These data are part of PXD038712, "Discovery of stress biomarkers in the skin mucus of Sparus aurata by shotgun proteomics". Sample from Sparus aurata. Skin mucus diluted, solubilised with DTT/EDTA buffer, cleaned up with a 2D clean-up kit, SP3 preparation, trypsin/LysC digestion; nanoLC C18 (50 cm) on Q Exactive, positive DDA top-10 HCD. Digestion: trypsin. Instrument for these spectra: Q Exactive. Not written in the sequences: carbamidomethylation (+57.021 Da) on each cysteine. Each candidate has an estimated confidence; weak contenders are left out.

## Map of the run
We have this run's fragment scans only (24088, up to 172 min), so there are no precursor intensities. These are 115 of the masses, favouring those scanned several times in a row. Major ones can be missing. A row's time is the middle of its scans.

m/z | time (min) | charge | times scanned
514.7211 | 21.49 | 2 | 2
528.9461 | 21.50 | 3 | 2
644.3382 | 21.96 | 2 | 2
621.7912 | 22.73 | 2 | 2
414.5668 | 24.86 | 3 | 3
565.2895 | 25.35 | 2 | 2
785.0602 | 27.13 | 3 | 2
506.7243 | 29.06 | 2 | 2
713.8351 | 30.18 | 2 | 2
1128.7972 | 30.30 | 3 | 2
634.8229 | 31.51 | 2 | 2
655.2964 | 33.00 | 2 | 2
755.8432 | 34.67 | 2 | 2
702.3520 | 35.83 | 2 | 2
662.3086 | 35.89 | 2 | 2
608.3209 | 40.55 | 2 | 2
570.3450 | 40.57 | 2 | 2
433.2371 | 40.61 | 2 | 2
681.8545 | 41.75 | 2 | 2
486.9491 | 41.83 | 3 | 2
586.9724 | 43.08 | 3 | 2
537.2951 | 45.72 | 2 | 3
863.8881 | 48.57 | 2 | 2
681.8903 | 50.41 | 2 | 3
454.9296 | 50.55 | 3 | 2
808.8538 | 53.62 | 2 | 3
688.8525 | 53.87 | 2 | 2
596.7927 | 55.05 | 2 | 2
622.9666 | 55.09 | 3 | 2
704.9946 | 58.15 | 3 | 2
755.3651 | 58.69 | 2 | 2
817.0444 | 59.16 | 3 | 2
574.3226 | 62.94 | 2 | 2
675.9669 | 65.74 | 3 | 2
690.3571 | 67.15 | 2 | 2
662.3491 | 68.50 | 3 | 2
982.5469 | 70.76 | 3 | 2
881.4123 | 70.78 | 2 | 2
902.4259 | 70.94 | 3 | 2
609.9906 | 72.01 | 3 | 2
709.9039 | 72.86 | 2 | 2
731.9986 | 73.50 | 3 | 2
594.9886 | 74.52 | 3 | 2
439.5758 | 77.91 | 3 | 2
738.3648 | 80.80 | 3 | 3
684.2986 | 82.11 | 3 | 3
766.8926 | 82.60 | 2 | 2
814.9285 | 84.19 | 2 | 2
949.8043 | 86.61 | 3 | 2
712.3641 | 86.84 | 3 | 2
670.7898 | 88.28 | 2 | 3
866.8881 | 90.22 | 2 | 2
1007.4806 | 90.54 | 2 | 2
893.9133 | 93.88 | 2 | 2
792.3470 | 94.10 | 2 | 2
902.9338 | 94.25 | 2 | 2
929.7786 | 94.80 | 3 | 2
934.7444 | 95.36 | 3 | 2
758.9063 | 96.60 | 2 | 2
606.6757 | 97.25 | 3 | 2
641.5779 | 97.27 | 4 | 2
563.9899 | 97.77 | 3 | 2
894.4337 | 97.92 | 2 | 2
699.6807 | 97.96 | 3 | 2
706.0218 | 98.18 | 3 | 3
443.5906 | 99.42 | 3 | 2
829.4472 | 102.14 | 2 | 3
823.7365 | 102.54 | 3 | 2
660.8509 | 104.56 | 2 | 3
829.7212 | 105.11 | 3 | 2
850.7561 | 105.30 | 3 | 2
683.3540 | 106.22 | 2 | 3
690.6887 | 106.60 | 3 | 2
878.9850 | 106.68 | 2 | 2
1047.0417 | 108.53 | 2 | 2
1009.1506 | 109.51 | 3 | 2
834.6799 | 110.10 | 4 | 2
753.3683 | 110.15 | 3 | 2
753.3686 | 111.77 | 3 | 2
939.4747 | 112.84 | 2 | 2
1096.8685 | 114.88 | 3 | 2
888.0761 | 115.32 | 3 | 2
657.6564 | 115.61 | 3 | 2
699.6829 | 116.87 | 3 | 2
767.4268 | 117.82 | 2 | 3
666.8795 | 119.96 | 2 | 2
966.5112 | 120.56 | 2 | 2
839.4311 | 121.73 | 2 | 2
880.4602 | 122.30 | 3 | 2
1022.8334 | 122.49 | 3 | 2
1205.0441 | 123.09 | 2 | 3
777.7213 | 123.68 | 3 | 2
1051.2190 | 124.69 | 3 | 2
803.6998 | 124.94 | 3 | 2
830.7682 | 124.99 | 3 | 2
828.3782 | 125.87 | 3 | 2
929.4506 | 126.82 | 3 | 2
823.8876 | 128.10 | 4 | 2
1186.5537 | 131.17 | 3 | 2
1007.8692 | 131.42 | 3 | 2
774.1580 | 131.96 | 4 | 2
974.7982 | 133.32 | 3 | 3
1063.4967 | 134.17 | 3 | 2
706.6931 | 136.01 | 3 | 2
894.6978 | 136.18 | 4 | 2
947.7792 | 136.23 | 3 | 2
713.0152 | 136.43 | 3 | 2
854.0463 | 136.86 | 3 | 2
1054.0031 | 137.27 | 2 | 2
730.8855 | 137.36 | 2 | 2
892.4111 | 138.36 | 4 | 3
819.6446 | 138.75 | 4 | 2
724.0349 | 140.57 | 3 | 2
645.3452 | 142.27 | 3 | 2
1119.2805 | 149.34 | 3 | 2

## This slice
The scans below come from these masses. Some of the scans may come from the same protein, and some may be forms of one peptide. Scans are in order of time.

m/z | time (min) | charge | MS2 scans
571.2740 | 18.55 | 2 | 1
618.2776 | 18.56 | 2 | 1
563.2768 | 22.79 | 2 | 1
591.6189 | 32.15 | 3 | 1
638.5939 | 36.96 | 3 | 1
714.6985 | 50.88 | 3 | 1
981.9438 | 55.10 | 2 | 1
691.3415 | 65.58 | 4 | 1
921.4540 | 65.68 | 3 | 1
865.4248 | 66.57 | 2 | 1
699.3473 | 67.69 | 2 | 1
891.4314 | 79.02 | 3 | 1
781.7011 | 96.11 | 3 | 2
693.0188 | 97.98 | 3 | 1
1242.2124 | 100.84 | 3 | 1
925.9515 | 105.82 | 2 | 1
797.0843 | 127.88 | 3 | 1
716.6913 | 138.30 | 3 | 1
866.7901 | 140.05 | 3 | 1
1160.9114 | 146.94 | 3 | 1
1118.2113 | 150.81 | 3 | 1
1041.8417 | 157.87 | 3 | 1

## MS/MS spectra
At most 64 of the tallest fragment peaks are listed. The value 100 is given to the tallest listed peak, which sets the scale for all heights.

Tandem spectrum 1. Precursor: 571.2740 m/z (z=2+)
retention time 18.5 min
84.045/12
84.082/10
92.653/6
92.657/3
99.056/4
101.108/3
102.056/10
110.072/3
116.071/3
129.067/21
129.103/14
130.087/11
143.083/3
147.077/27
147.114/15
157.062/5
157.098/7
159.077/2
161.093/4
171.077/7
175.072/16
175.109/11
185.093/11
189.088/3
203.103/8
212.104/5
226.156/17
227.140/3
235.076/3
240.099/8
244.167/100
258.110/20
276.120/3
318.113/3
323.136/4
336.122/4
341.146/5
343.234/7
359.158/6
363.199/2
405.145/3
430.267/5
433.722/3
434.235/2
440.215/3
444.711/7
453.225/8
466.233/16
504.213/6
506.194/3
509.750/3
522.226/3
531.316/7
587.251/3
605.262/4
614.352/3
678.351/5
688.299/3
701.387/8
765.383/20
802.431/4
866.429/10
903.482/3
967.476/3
Candidates: {"SSTTSM[+15.9949]TSVPK": "highly likely"}
Fragment annotation: 244.167 -> y2; 147.077 -> a2; 765.383 -> y7; 258.110 -> b3-H2O; 226.156 -> y2-H2O; 175.072 -> b2; 147.114 -> y1; 129.103 -> y1-H2O; 175.109 -> TT-CO internal; 130.087 -> y1-NH3; 185.093 -> TT-H2O internal; 84.082 -> imm. K-NH3; 866.429 -> y8; 203.103 -> TT internal; 701.387 -> y7-CH4SO; 531.316 -> y5; 171.077 -> ST-H2O internal; 343.234 -> y3; 359.158 -> b4-H2O; 430.267 -> y4; 678.351 -> y6; 157.062 -> b2-H2O; 161.093 -> ST-CO internal; 802.431 -> y8-CH4SO; 336.122 -> TSM[+15.9949] internal; 235.076 -> SM[+15.9949] internal; 614.352 -> y6-CH4SO; 318.113 -> TSM[+15.9949]-H2O internal; 227.140 -> y2-NH3; 903.482 -> y9-CH4SO; 967.476 -> y9; 433.722 -> y8 2+; 101.108 -> imm. K; 276.120 -> b3; 189.088 -> ST internal

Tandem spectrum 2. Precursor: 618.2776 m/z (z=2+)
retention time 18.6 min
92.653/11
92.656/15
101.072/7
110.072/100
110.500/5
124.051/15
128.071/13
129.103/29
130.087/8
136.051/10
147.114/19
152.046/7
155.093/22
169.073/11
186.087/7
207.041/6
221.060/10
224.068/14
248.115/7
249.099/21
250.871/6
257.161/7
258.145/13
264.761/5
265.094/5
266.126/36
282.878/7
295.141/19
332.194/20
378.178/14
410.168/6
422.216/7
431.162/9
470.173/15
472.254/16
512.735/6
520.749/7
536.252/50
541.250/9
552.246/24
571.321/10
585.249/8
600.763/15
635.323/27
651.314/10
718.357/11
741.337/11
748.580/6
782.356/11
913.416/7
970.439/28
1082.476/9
Candidates: no confident match

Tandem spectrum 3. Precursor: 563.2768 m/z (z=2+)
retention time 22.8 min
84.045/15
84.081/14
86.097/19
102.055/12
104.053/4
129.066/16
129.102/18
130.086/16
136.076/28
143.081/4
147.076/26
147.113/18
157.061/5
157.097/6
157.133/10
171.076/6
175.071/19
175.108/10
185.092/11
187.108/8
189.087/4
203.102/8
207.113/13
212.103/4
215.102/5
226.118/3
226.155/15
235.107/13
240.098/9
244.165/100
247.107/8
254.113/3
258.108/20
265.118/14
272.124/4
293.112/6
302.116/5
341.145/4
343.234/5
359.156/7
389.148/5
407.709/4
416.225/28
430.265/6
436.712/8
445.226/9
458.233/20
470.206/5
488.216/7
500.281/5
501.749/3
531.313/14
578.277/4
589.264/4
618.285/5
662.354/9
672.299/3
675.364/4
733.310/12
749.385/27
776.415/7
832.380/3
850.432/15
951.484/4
Relative to scan 1, the neutral mass is about 15.99 Da lighter. The peaks in common include scan 1's b2, y1, y2, y3, y4 and y5. Shifted by that mass: that scan's y6 to 662.354, y7 to 749.385, y8 to 850.432, y9 to 951.484.
Candidates: {"SSTTSMTSVPK": "highly likely"}
Fragment annotation: 244.165 -> y2; 749.385 -> y7; 147.076 -> a2; 258.108 -> b3-H2O; 175.071 -> b2; 129.102 -> y1-H2O; 147.113 -> y1; 130.086 -> y1-NH3; 850.432 -> y8; 226.155 -> y2-H2O; 531.313 -> y5; 84.081 -> imm. K-NH3; 185.092 -> TT-H2O internal; 175.108 -> TT-CO internal; 662.354 -> y6; 203.102 -> TT internal; 187.108 -> SV internal; 359.156 -> b4-H2O; 171.076 -> ST-H2O internal; 430.265 -> y4; 343.234 -> y3; 157.061 -> b2-H2O; 951.484 -> y9; 189.087 -> ST internal; 104.053 -> imm. M
Further peaks fit a co-eluting peptide: EYVDSDPSGR, 2+, precursor 562.75. Ions: 293.112 -> b2; 416.225 -> y4; 618.285 -> y6; 733.310 -> y7; 832.380 -> y8

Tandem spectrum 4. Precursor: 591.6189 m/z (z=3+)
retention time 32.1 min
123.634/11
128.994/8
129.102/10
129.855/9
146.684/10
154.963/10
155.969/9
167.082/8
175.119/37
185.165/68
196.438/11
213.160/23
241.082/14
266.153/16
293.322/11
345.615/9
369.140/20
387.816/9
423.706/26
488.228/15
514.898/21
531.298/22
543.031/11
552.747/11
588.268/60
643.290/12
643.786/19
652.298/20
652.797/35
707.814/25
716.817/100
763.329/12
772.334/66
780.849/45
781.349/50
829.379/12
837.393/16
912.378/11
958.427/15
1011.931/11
Candidates: {"VLQEQAEEAEDRAER": "almost certain"}
Fragment annotation: 716.817 -> y12 2+; 185.165 -> a2; 772.334 -> y13-NH3 2+; 588.268 -> y10 2+; 781.349 -> y13 2+ isotope; 780.849 -> y13 2+; 175.119 -> y1; 423.706 -> y7 2+; 707.814 -> y12-H2O 2+; 213.160 -> b2; 531.298 -> y4; 652.298 -> y11 2+; 643.786 -> y11-NH3 2+; 837.393 -> y14 2+; 266.153 -> y4 2+; 488.228 -> y8 2+; 958.427 -> y8-NH3; 643.290 -> y11-H2O 2+; 829.379 -> y7-NH3; 552.747 -> y9 2+

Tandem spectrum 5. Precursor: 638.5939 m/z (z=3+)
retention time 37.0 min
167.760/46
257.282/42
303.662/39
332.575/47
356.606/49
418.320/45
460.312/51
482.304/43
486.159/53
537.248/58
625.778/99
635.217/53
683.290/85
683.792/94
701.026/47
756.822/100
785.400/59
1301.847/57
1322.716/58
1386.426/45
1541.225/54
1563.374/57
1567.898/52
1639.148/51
Candidates: {"DGNDFDCQCPPGYRGR": "about even"}
Fragment annotation: 756.822 -> y12 2+; 625.778 -> y10 2+; 683.792 -> y11 2+ isotope; 683.290 -> y11 2+; 785.400 -> y7-NH3; 537.248 -> y9-NH3 2+

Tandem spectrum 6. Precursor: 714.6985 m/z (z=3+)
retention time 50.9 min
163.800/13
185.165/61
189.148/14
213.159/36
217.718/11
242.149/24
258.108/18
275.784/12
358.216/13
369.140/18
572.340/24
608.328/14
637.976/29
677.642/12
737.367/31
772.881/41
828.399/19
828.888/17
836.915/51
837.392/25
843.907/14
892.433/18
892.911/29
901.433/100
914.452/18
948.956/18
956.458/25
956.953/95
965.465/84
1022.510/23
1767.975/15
Against scan 4, the neutral mass is about 369.24 Da heavier. Recurring here: that scan's b2. Shifted by that mass, divided by the ion's charge: that scan's y7 2+ to 608.328 (y10 2+ here), y9 2+ to 737.367 (y12 2+ here), y10 2+ to 772.881 (y13 2+ here), y11 2+ to 836.915 (y14 2+ here), y12 2+ to 901.433 (y15 2+ here).
Candidates: {"VLQEQAEEAEDRAERLQK": "highly likely"}
Fragment annotation: 901.433 -> y15 2+; 956.953 -> y16-NH3 2+; 965.465 -> y16 2+; 185.165 -> a2; 836.915 -> y14 2+; 772.881 -> y13 2+; 213.159 -> b2; 737.367 -> y12 2+; 956.458 -> y16-H2O 2+; 242.149 -> LQ internal; 828.399 -> y14-NH3 2+; 892.433 -> y15-H2O 2+; 258.108 -> QE internal; 608.328 -> y10 2+

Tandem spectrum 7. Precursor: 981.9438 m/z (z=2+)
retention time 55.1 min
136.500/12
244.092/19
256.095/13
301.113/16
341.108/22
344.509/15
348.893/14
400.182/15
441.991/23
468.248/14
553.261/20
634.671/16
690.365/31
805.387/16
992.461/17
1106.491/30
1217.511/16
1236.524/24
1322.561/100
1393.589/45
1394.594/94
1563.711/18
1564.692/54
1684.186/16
Candidates: {"VGNEGLASEDDADTEEALK": "highly likely"}
Fragment annotation: 1322.561 -> y12; 1393.589 -> y13; 690.365 -> y6; 1106.491 -> y10; 553.261 -> b6-NH3; 244.092 -> NE internal; 1563.711 -> y15; 301.113 -> GNE internal; 1217.511 -> y11-H2O; 805.387 -> y7; 400.182 -> b4

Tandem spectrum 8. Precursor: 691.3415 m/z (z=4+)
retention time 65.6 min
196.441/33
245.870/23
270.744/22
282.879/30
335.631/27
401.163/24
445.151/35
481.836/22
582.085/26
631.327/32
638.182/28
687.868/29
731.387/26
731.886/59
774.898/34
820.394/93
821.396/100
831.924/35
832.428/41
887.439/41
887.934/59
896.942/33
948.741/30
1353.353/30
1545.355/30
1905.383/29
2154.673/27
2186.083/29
Candidates: {"VTDNADELIENSSLTSQREEIDRK": "about even"}
Fragment annotation: 887.934 -> y15-NH3 2+; 887.439 -> y15-H2O 2+; 832.428 -> y14 2+ isotope; 831.924 -> y14 2+; 774.898 -> y13 2+; 631.327 -> y10 2+; 687.868 -> y11 2+; 731.387 -> y12 2+

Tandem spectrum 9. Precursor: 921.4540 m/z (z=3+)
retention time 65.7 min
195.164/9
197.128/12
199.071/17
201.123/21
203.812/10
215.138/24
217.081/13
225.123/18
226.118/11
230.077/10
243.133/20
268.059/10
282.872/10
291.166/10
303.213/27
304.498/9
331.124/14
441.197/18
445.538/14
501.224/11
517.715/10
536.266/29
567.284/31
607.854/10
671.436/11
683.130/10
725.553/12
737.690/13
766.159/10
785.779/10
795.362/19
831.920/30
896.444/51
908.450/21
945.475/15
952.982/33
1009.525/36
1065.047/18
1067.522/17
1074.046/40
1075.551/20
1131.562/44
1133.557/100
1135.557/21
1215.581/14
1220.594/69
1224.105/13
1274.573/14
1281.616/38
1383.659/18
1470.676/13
Candidates: {"VTDNADELIENSSLTSQREEIDRK": "highly likely"}
Fragment annotation: 896.444 -> y15 2+; 1131.562 -> y19 2+; 1074.046 -> y18 2+; 1281.616 -> y22 2+; 1009.525 -> y17 2+; 952.982 -> y16 2+; 831.920 -> y14 2+; 303.213 -> y2; 201.123 -> b2; 1065.047 -> y18-H2O 2+; 331.124 -> TDN internal; 1215.581 -> y21-NH3 2+; 1224.105 -> y21 2+; 501.224 -> b5
Further peaks fit a co-eluting peptide: EIESYSPQLCVSSAGSK, 2+, precursor 921.43. Ions: 243.133 -> b2; 291.166 -> y3; 536.266 -> y6; 795.362 -> y8; 908.450 -> y9; 1133.557 -> y11; 1220.594 -> y12; 1383.659 -> y13; 1470.676 -> y14

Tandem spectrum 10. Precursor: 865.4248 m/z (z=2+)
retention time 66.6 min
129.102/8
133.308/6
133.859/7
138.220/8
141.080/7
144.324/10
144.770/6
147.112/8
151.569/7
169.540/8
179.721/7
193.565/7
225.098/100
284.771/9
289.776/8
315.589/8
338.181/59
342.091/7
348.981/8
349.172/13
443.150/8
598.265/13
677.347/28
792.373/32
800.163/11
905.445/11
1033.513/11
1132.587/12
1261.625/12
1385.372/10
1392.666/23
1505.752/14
Candidates: {"SHLMEVQLN[+0.9840]GGTISDK": "almost certain"}
Fragment annotation: 225.098 -> b2; 338.181 -> b3; 792.373 -> y8; 677.347 -> y7; 1392.666 -> y13; 1505.752 -> y14; 598.265 -> b5; 349.172 -> y3; 1261.625 -> y12; 1132.587 -> y11; 1033.513 -> y10; 129.102 -> y1-H2O; 147.112 -> y1

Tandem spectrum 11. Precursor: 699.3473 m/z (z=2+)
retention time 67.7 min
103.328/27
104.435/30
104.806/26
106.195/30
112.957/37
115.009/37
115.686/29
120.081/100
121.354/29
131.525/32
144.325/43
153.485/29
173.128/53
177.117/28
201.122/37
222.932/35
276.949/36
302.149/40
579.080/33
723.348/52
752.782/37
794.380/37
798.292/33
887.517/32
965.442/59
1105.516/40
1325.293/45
Candidates: {"ATFLGNAPCGVYK": "highly likely"}
Fragment annotation: 120.081 -> imm. F; 965.442 -> y9; 723.348 -> y6; 302.149 -> b3-H2O; 794.380 -> y7

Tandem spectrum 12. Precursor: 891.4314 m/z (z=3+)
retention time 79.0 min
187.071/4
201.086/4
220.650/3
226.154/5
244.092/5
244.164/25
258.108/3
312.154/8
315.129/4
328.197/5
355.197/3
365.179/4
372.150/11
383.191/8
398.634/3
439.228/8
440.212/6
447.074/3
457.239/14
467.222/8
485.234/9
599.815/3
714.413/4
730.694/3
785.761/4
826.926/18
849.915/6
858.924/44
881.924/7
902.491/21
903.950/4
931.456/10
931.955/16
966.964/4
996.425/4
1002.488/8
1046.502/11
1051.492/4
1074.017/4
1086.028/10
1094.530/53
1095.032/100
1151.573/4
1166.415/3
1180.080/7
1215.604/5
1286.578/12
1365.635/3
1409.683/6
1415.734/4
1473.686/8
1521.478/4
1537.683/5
Candidates: {"GGEAGLPSAAGGFGGRSPEDTSPIETVR": "highly likely"}
Fragment annotation: 1095.032 -> y22 2+ isotope; 1094.530 -> y22 2+; 902.491 -> y8; 931.955 -> y18 2+ isotope; 457.239 -> a6; 372.150 -> b5; 931.456 -> y18 2+; 485.234 -> b6; 467.222 -> b6-H2O; 1002.488 -> y20 2+; 244.092 -> b3; 966.964 -> y19 2+; 315.129 -> b4; 714.413 -> y6; 355.197 -> GLPS internal; 258.108 -> GEA internal

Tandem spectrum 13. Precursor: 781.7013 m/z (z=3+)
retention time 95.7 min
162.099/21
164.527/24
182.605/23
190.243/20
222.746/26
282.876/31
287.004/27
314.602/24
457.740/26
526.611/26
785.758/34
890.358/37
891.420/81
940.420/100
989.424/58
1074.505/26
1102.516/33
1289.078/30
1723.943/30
Candidates: {"GICGRGECVLISTPPFYECK": "about even"}
Fragment annotation: 940.420 -> y7; 891.420 -> y15-H2O 2+; 989.424 -> b9; 890.358 -> b8; 1102.516 -> b10

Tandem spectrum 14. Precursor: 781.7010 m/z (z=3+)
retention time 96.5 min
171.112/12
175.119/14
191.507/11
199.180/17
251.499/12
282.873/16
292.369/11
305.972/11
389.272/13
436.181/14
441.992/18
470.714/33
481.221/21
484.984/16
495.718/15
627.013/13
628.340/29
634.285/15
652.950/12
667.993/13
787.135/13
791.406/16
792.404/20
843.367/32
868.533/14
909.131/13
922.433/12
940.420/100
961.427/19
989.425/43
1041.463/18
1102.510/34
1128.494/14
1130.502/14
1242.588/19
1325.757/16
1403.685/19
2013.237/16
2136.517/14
Candidates: {"GICGRGECVLISTPPFYECK": "highly likely"}
Fragment annotation: 940.420 -> y7; 989.425 -> b9; 1102.510 -> b10; 470.714 -> y7 2+; 843.367 -> y6; 961.427 -> a9; 1041.463 -> y8; 634.285 -> PPFYE internal; 436.181 -> y3; 1128.494 -> y9; 171.112 -> b2

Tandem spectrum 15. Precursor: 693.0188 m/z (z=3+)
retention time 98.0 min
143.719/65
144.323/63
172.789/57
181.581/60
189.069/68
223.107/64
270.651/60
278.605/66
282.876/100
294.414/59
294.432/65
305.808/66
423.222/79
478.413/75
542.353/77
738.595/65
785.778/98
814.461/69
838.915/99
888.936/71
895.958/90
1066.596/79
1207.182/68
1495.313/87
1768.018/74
Candidates: {"MGVLNVGQRIEEQAEFEK": "about even"}
Fragment annotation: 838.915 -> y14 2+; 423.222 -> y3; 189.069 -> b2

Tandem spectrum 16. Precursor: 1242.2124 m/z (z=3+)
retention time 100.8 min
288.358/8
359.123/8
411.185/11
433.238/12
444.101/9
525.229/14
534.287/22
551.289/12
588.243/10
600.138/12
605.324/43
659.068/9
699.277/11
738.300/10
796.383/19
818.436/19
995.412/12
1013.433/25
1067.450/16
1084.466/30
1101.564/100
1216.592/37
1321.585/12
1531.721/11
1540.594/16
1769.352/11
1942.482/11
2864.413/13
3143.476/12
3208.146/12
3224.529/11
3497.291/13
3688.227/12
Candidates: {"AGCPPSENSIAPDNGPAADGADEDTVDPWNVATTNAK": "highly likely"}
Fragment annotation: 1101.564 -> y10; 605.324 -> y6; 1216.592 -> y11; 1084.466 -> b11; 1013.433 -> b10; 534.287 -> y5; 818.436 -> y8; 1067.450 -> b11-NH3; 525.229 -> PPSEN internal; 433.238 -> y4; 551.289 -> y10 2+; 995.412 -> b10-H2O; 699.277 -> b7; 1531.721 -> y14; 411.185 -> PPSE internal

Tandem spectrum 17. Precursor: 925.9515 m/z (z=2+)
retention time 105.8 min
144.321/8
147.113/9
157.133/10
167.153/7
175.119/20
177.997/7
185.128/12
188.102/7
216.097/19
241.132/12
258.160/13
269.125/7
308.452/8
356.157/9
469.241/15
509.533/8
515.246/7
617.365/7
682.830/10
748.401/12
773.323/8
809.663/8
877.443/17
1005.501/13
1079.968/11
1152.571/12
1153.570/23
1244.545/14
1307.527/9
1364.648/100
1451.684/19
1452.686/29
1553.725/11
Candidates: {"LANTSPDFQEMSLLER": "almost certain"}
Fragment annotation: 1364.648 -> y11; 1452.686 -> y12 isotope; 175.119 -> y1; 216.097 -> NT internal; 1451.684 -> y12; 877.443 -> y7; 469.241 -> b5-H2O; 1005.501 -> y8; 185.128 -> b2; 1152.571 -> y9; 748.401 -> y6; 157.133 -> a2; 682.830 -> y11 2+; 617.365 -> y5; 188.102 -> NT-CO internal

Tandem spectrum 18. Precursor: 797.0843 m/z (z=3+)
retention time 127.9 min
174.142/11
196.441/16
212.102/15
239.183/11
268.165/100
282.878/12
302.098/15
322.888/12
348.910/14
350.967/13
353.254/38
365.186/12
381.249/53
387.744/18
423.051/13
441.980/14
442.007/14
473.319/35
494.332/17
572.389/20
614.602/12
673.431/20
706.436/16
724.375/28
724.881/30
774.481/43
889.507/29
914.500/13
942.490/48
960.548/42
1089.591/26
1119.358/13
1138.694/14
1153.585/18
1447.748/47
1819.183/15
Candidates: {"PGILLGDEFPNFEADTTVGRIK": "almost certain"}
Fragment annotation: 268.165 -> b3; 381.249 -> b4; 942.490 -> b9; 1447.748 -> y13; 774.481 -> y7; 960.548 -> y9; 353.254 -> a4; 473.319 -> y4; 724.881 -> y13 2+ isotope; 889.507 -> y8; 724.375 -> y13 2+; 1089.591 -> y10; 572.389 -> y5; 673.431 -> y6; 1153.585 -> b11; 387.744 -> y7 2+; 494.332 -> b5; 212.102 -> PN internal; 302.098 -> GDE internal; 914.500 -> a9

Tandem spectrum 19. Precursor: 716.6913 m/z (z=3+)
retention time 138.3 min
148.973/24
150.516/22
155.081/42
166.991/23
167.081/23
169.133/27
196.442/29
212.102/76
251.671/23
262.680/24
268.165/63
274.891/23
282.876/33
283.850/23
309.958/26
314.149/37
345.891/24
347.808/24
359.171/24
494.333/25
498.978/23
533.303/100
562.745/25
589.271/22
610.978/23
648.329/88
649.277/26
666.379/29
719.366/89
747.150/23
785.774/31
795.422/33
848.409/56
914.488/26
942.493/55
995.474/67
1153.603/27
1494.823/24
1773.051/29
Against scan 18, the neutral mass is about 241.18 Da lighter. The peaks in common include that scan's b3, b5 and b9. Shifted by that mass: that scan's y7 to 533.303 (y5 here), y8 to 648.329 (y6 here), y9 to 719.366 (y7 here), y10 to 848.409 (y8 here).
Candidates: {"PGILLGDEFPNFEADTTVGR": "almost certain"}
Fragment annotation: 533.303 -> y5; 719.366 -> y7; 648.329 -> y6; 212.102 -> PN internal; 995.474 -> y9; 268.165 -> b3; 848.409 -> y8; 942.493 -> b9; 155.081 -> b2; 795.422 -> b8; 666.379 -> b7; 494.333 -> b5; 359.171 -> FPN internal

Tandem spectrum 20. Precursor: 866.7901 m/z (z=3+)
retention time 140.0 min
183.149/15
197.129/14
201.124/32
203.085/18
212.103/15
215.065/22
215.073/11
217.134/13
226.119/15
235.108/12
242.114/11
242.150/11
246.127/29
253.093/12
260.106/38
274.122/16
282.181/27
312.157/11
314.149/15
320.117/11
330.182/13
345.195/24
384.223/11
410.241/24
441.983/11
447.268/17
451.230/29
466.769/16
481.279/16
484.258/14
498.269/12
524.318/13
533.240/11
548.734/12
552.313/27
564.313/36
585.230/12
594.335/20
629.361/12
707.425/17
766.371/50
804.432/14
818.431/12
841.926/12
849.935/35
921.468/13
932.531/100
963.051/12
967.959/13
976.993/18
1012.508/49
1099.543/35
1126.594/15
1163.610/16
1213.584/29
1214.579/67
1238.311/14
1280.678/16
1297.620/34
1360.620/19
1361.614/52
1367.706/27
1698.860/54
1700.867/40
Candidates: {"ISFPAIQAAPSFSNSFPQIFGSRK picked at isotope +1": "highly likely"}
Fragment annotation: 932.531 -> y8; 1698.860 -> y15; 849.935 -> y15 2+; 201.124 -> b2; 552.313 -> PAIQAA internal; 282.181 -> PAI internal; 1367.706 -> y12; 410.241 -> PAIQ internal; 594.335 -> y5; 707.425 -> y6; 447.268 -> y4; 481.279 -> PAIQA internal; 466.769 -> y8 2+; 1280.678 -> y11; 330.182 -> b3-H2O; 629.361 -> b6; 498.269 -> b5-H2O; 384.223 -> AIQA internal

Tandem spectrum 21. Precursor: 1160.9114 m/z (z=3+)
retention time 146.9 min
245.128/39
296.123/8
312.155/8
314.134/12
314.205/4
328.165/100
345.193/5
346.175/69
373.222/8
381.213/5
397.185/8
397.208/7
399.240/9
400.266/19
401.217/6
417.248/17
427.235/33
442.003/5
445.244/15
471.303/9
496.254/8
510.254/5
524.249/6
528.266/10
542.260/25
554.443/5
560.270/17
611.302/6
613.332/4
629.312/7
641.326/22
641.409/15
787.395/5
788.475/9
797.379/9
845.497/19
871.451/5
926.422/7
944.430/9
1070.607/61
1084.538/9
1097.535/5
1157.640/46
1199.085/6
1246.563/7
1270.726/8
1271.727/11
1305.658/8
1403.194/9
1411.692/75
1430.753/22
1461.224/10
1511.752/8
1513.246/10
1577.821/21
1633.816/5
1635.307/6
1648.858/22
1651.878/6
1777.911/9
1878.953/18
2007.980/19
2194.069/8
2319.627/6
Candidates: {"DVPFTVPDTITTWETEAFCLSPQGFGLAPRK": "almost certain"}
Fragment annotation: 328.165 -> PFT-H2O internal; 1411.692 -> y25 2+; 346.175 -> PFT internal; 1070.607 -> y10; 1157.640 -> y11; 245.128 -> PF internal; 542.260 -> b5-H2O; 641.326 -> b6-H2O; 1430.753 -> y13; 1648.858 -> y15; 1577.821 -> y14; 400.266 -> y3; 845.497 -> y8; 2007.980 -> y18; 1878.953 -> y17; 560.270 -> b5; 641.409 -> y6; 445.244 -> VPFT internal; 314.134 -> PDT internal; 1271.727 -> y12 isotope; 1461.224 -> y26 2+; 528.266 -> PDTIT internal; 788.475 -> y7; 1777.911 -> y16; 471.303 -> y4; 1511.752 -> y27 2+; 312.155 -> b3; 2194.069 -> y19; 296.123 -> PDT-H2O internal; 1270.726 -> y12; 1305.658 -> y23 2+; 629.312 -> PDTITT internal; 1633.816 -> y29 2+; 1097.535 -> y19 2+

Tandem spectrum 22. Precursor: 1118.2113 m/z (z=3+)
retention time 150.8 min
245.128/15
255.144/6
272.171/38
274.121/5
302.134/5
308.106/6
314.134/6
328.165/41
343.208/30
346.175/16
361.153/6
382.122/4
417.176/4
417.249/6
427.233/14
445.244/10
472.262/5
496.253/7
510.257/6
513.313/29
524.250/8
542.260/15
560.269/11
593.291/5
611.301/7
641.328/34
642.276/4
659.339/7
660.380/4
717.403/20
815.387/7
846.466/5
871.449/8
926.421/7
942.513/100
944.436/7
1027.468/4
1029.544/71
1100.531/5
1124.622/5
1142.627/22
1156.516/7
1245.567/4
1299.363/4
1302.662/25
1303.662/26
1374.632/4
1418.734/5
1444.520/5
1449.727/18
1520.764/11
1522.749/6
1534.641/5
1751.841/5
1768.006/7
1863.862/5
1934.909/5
Against scan 21, this peptide measures about 128.10 Da lighter. Shared peaks include that scan's b5. Shifted by that mass: scan 21's y3 to 272.171 (y2 here), y4 to 343.208 (y3 here), y6 to 513.313 (y5 here), y7 to 660.380 (y6 here), y8 to 717.403 (y7 here).
Candidates: {"DVPFTVPDTITTWETEAFCLSPQGFGLAPR": "highly likely"}
Fragment annotation: 942.513 -> y9; 1029.544 -> y10; 328.165 -> PFT-H2O internal; 272.171 -> y2; 641.328 -> b6-H2O; 343.208 -> y3; 513.313 -> y5; 1303.662 -> y12 isotope; 1302.662 -> y12; 1142.627 -> y11; 717.403 -> y7; 1449.727 -> y13; 346.175 -> PFT internal; 542.260 -> b5-H2O; 245.128 -> PF internal; 1520.764 -> y14; 560.269 -> b5; 445.244 -> VPFT internal; 659.339 -> b6; 361.153 -> CLS internal; 314.134 -> PDT internal; 255.144 -> y2-NH3; 308.106 -> FC internal; 302.134 -> TEA internal; 1124.622 -> y11-H2O; 274.121 -> CL internal; 660.380 -> y6; 417.176 -> TWE internal

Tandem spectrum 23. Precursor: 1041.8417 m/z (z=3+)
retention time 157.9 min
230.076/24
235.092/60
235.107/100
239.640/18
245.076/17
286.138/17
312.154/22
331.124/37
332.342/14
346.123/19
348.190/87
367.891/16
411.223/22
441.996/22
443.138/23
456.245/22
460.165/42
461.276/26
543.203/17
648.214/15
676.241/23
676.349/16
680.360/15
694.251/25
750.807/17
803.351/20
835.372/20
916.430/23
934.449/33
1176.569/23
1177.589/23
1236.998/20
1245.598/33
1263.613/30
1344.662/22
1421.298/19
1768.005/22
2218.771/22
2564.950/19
Candidates: {"SFLLGSDDVLESVLGLGDLADLTVTNDETD": "highly likely"}
Fragment annotation: 235.107 -> b2; 348.190 -> b3; 235.092 -> y2; 460.165 -> TNDE internal; 331.124 -> TND internal; 934.449 -> b9; 1245.598 -> b12-H2O; 1263.613 -> b12; 461.276 -> b4; 694.251 -> y6; 230.076 -> ND internal; 1176.569 -> b11; 916.430 -> b9-H2O; 676.241 -> y6-H2O; 1344.662 -> b13-H2O; 346.123 -> y3-H2O; 245.076 -> DE internal; 286.138 -> LGD internal

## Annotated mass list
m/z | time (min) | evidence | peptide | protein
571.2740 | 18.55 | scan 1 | SSTTSM[+15.9949]TSVPK | PSMD2
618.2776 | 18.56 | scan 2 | not assigned | -
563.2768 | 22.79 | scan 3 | SSTTSMTSVPK | PSMD2
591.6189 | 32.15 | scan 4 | VLQEQAEEAEDRAER | Tropomyosin alpha-3 chain-like (A0A671UX99)
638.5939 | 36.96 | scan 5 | DGNDFDCQCPPGYRGR (uncertain) | trypsin (A0A671WY39), if the peptide is right
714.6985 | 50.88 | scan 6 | VLQEQAEEAEDRAERLQK | Tropomyosin alpha-3 chain-like (A0A671UX99)
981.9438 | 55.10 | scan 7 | VGNEGLASEDDADTEEALK | STRN3
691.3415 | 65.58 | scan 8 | VTDNADELIENSSLTSQREEIDRK (uncertain) | KTN1, if the peptide is right
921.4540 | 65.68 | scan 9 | VTDNADELIENSSLTSQREEIDRK | KTN1
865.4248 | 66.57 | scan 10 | SHLMEVQLN[+0.9840]GGTISDK | RPL3
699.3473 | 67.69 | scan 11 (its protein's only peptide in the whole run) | ATFLGNAPCGVYK | MRPL46 (rests on one peptide)
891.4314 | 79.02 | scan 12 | GGEAGLPSAAGGFGGRSPEDTSPIETVR | a variant or close relative of Alpha-2-macroglobulin bait region domain-containing protein (A0A671UBV1)
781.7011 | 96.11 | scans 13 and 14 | GICGRGECVLISTPPFYECK | trypsin (A0A671WY39)
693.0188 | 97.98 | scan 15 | MGVLNVGQRIEEQAEFEK (uncertain) | SACM1L, if the peptide is right
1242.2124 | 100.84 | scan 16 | AGCPPSENSIAPDNGPAADGADEDTVDPWNVATTNAK | WARS1
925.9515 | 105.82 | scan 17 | LANTSPDFQEMSLLER | SACM1L
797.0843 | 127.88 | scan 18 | PGILLGDEFPNFEADTTVGRIK | prdx6
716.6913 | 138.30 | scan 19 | PGILLGDEFPNFEADTTVGR | prdx6
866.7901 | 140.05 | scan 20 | ISFPAIQAAPSFSNSFPQIFGSRK picked at isotope +1 | WARS1
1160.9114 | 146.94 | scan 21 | DVPFTVPDTITTWETEAFCLSPQGFGLAPRK | Alpha-2-macroglobulin bait region domain-containing protein (A0A671UBV1)
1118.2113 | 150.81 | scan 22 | DVPFTVPDTITTWETEAFCLSPQGFGLAPR | Alpha-2-macroglobulin bait region domain-containing protein (A0A671UBV1)
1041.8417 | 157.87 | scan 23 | SFLLGSDDVLESVLGLGDLADLTVTNDETD | STRN3

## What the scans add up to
- Scans 4 and 6: 2 peptides of Tropomyosin alpha-3 chain-like (LOC115581997, A0A671UX99). These scans cover residues 17-34 of its 249 residues.
- Scans 7 and 23: 2 peptides of Striatin-3 (STRN3, A0A671UCZ8). These scans cover residues 277-295 and 390-419 of its 762 residues.
- Scans 12, 21 and 22: 3 peptides of Alpha-2-macroglobulin bait region domain-containing protein (LOC115568978, A0A671UBV1) or of its close relatives.
- Scans 16 and 20: 2 peptides of Tryptophan--tRNA ligase, cytoplasmic (WARS1, A0A671TUY3). These scans cover residues 66-102 and 284-307 of its 476 residues.
- Scans 18 and 19: 2 peptides of Peroxiredoxin-6 (prdx6, A0A671V7L5). These scans cover residues 2-23 of its 229 residues.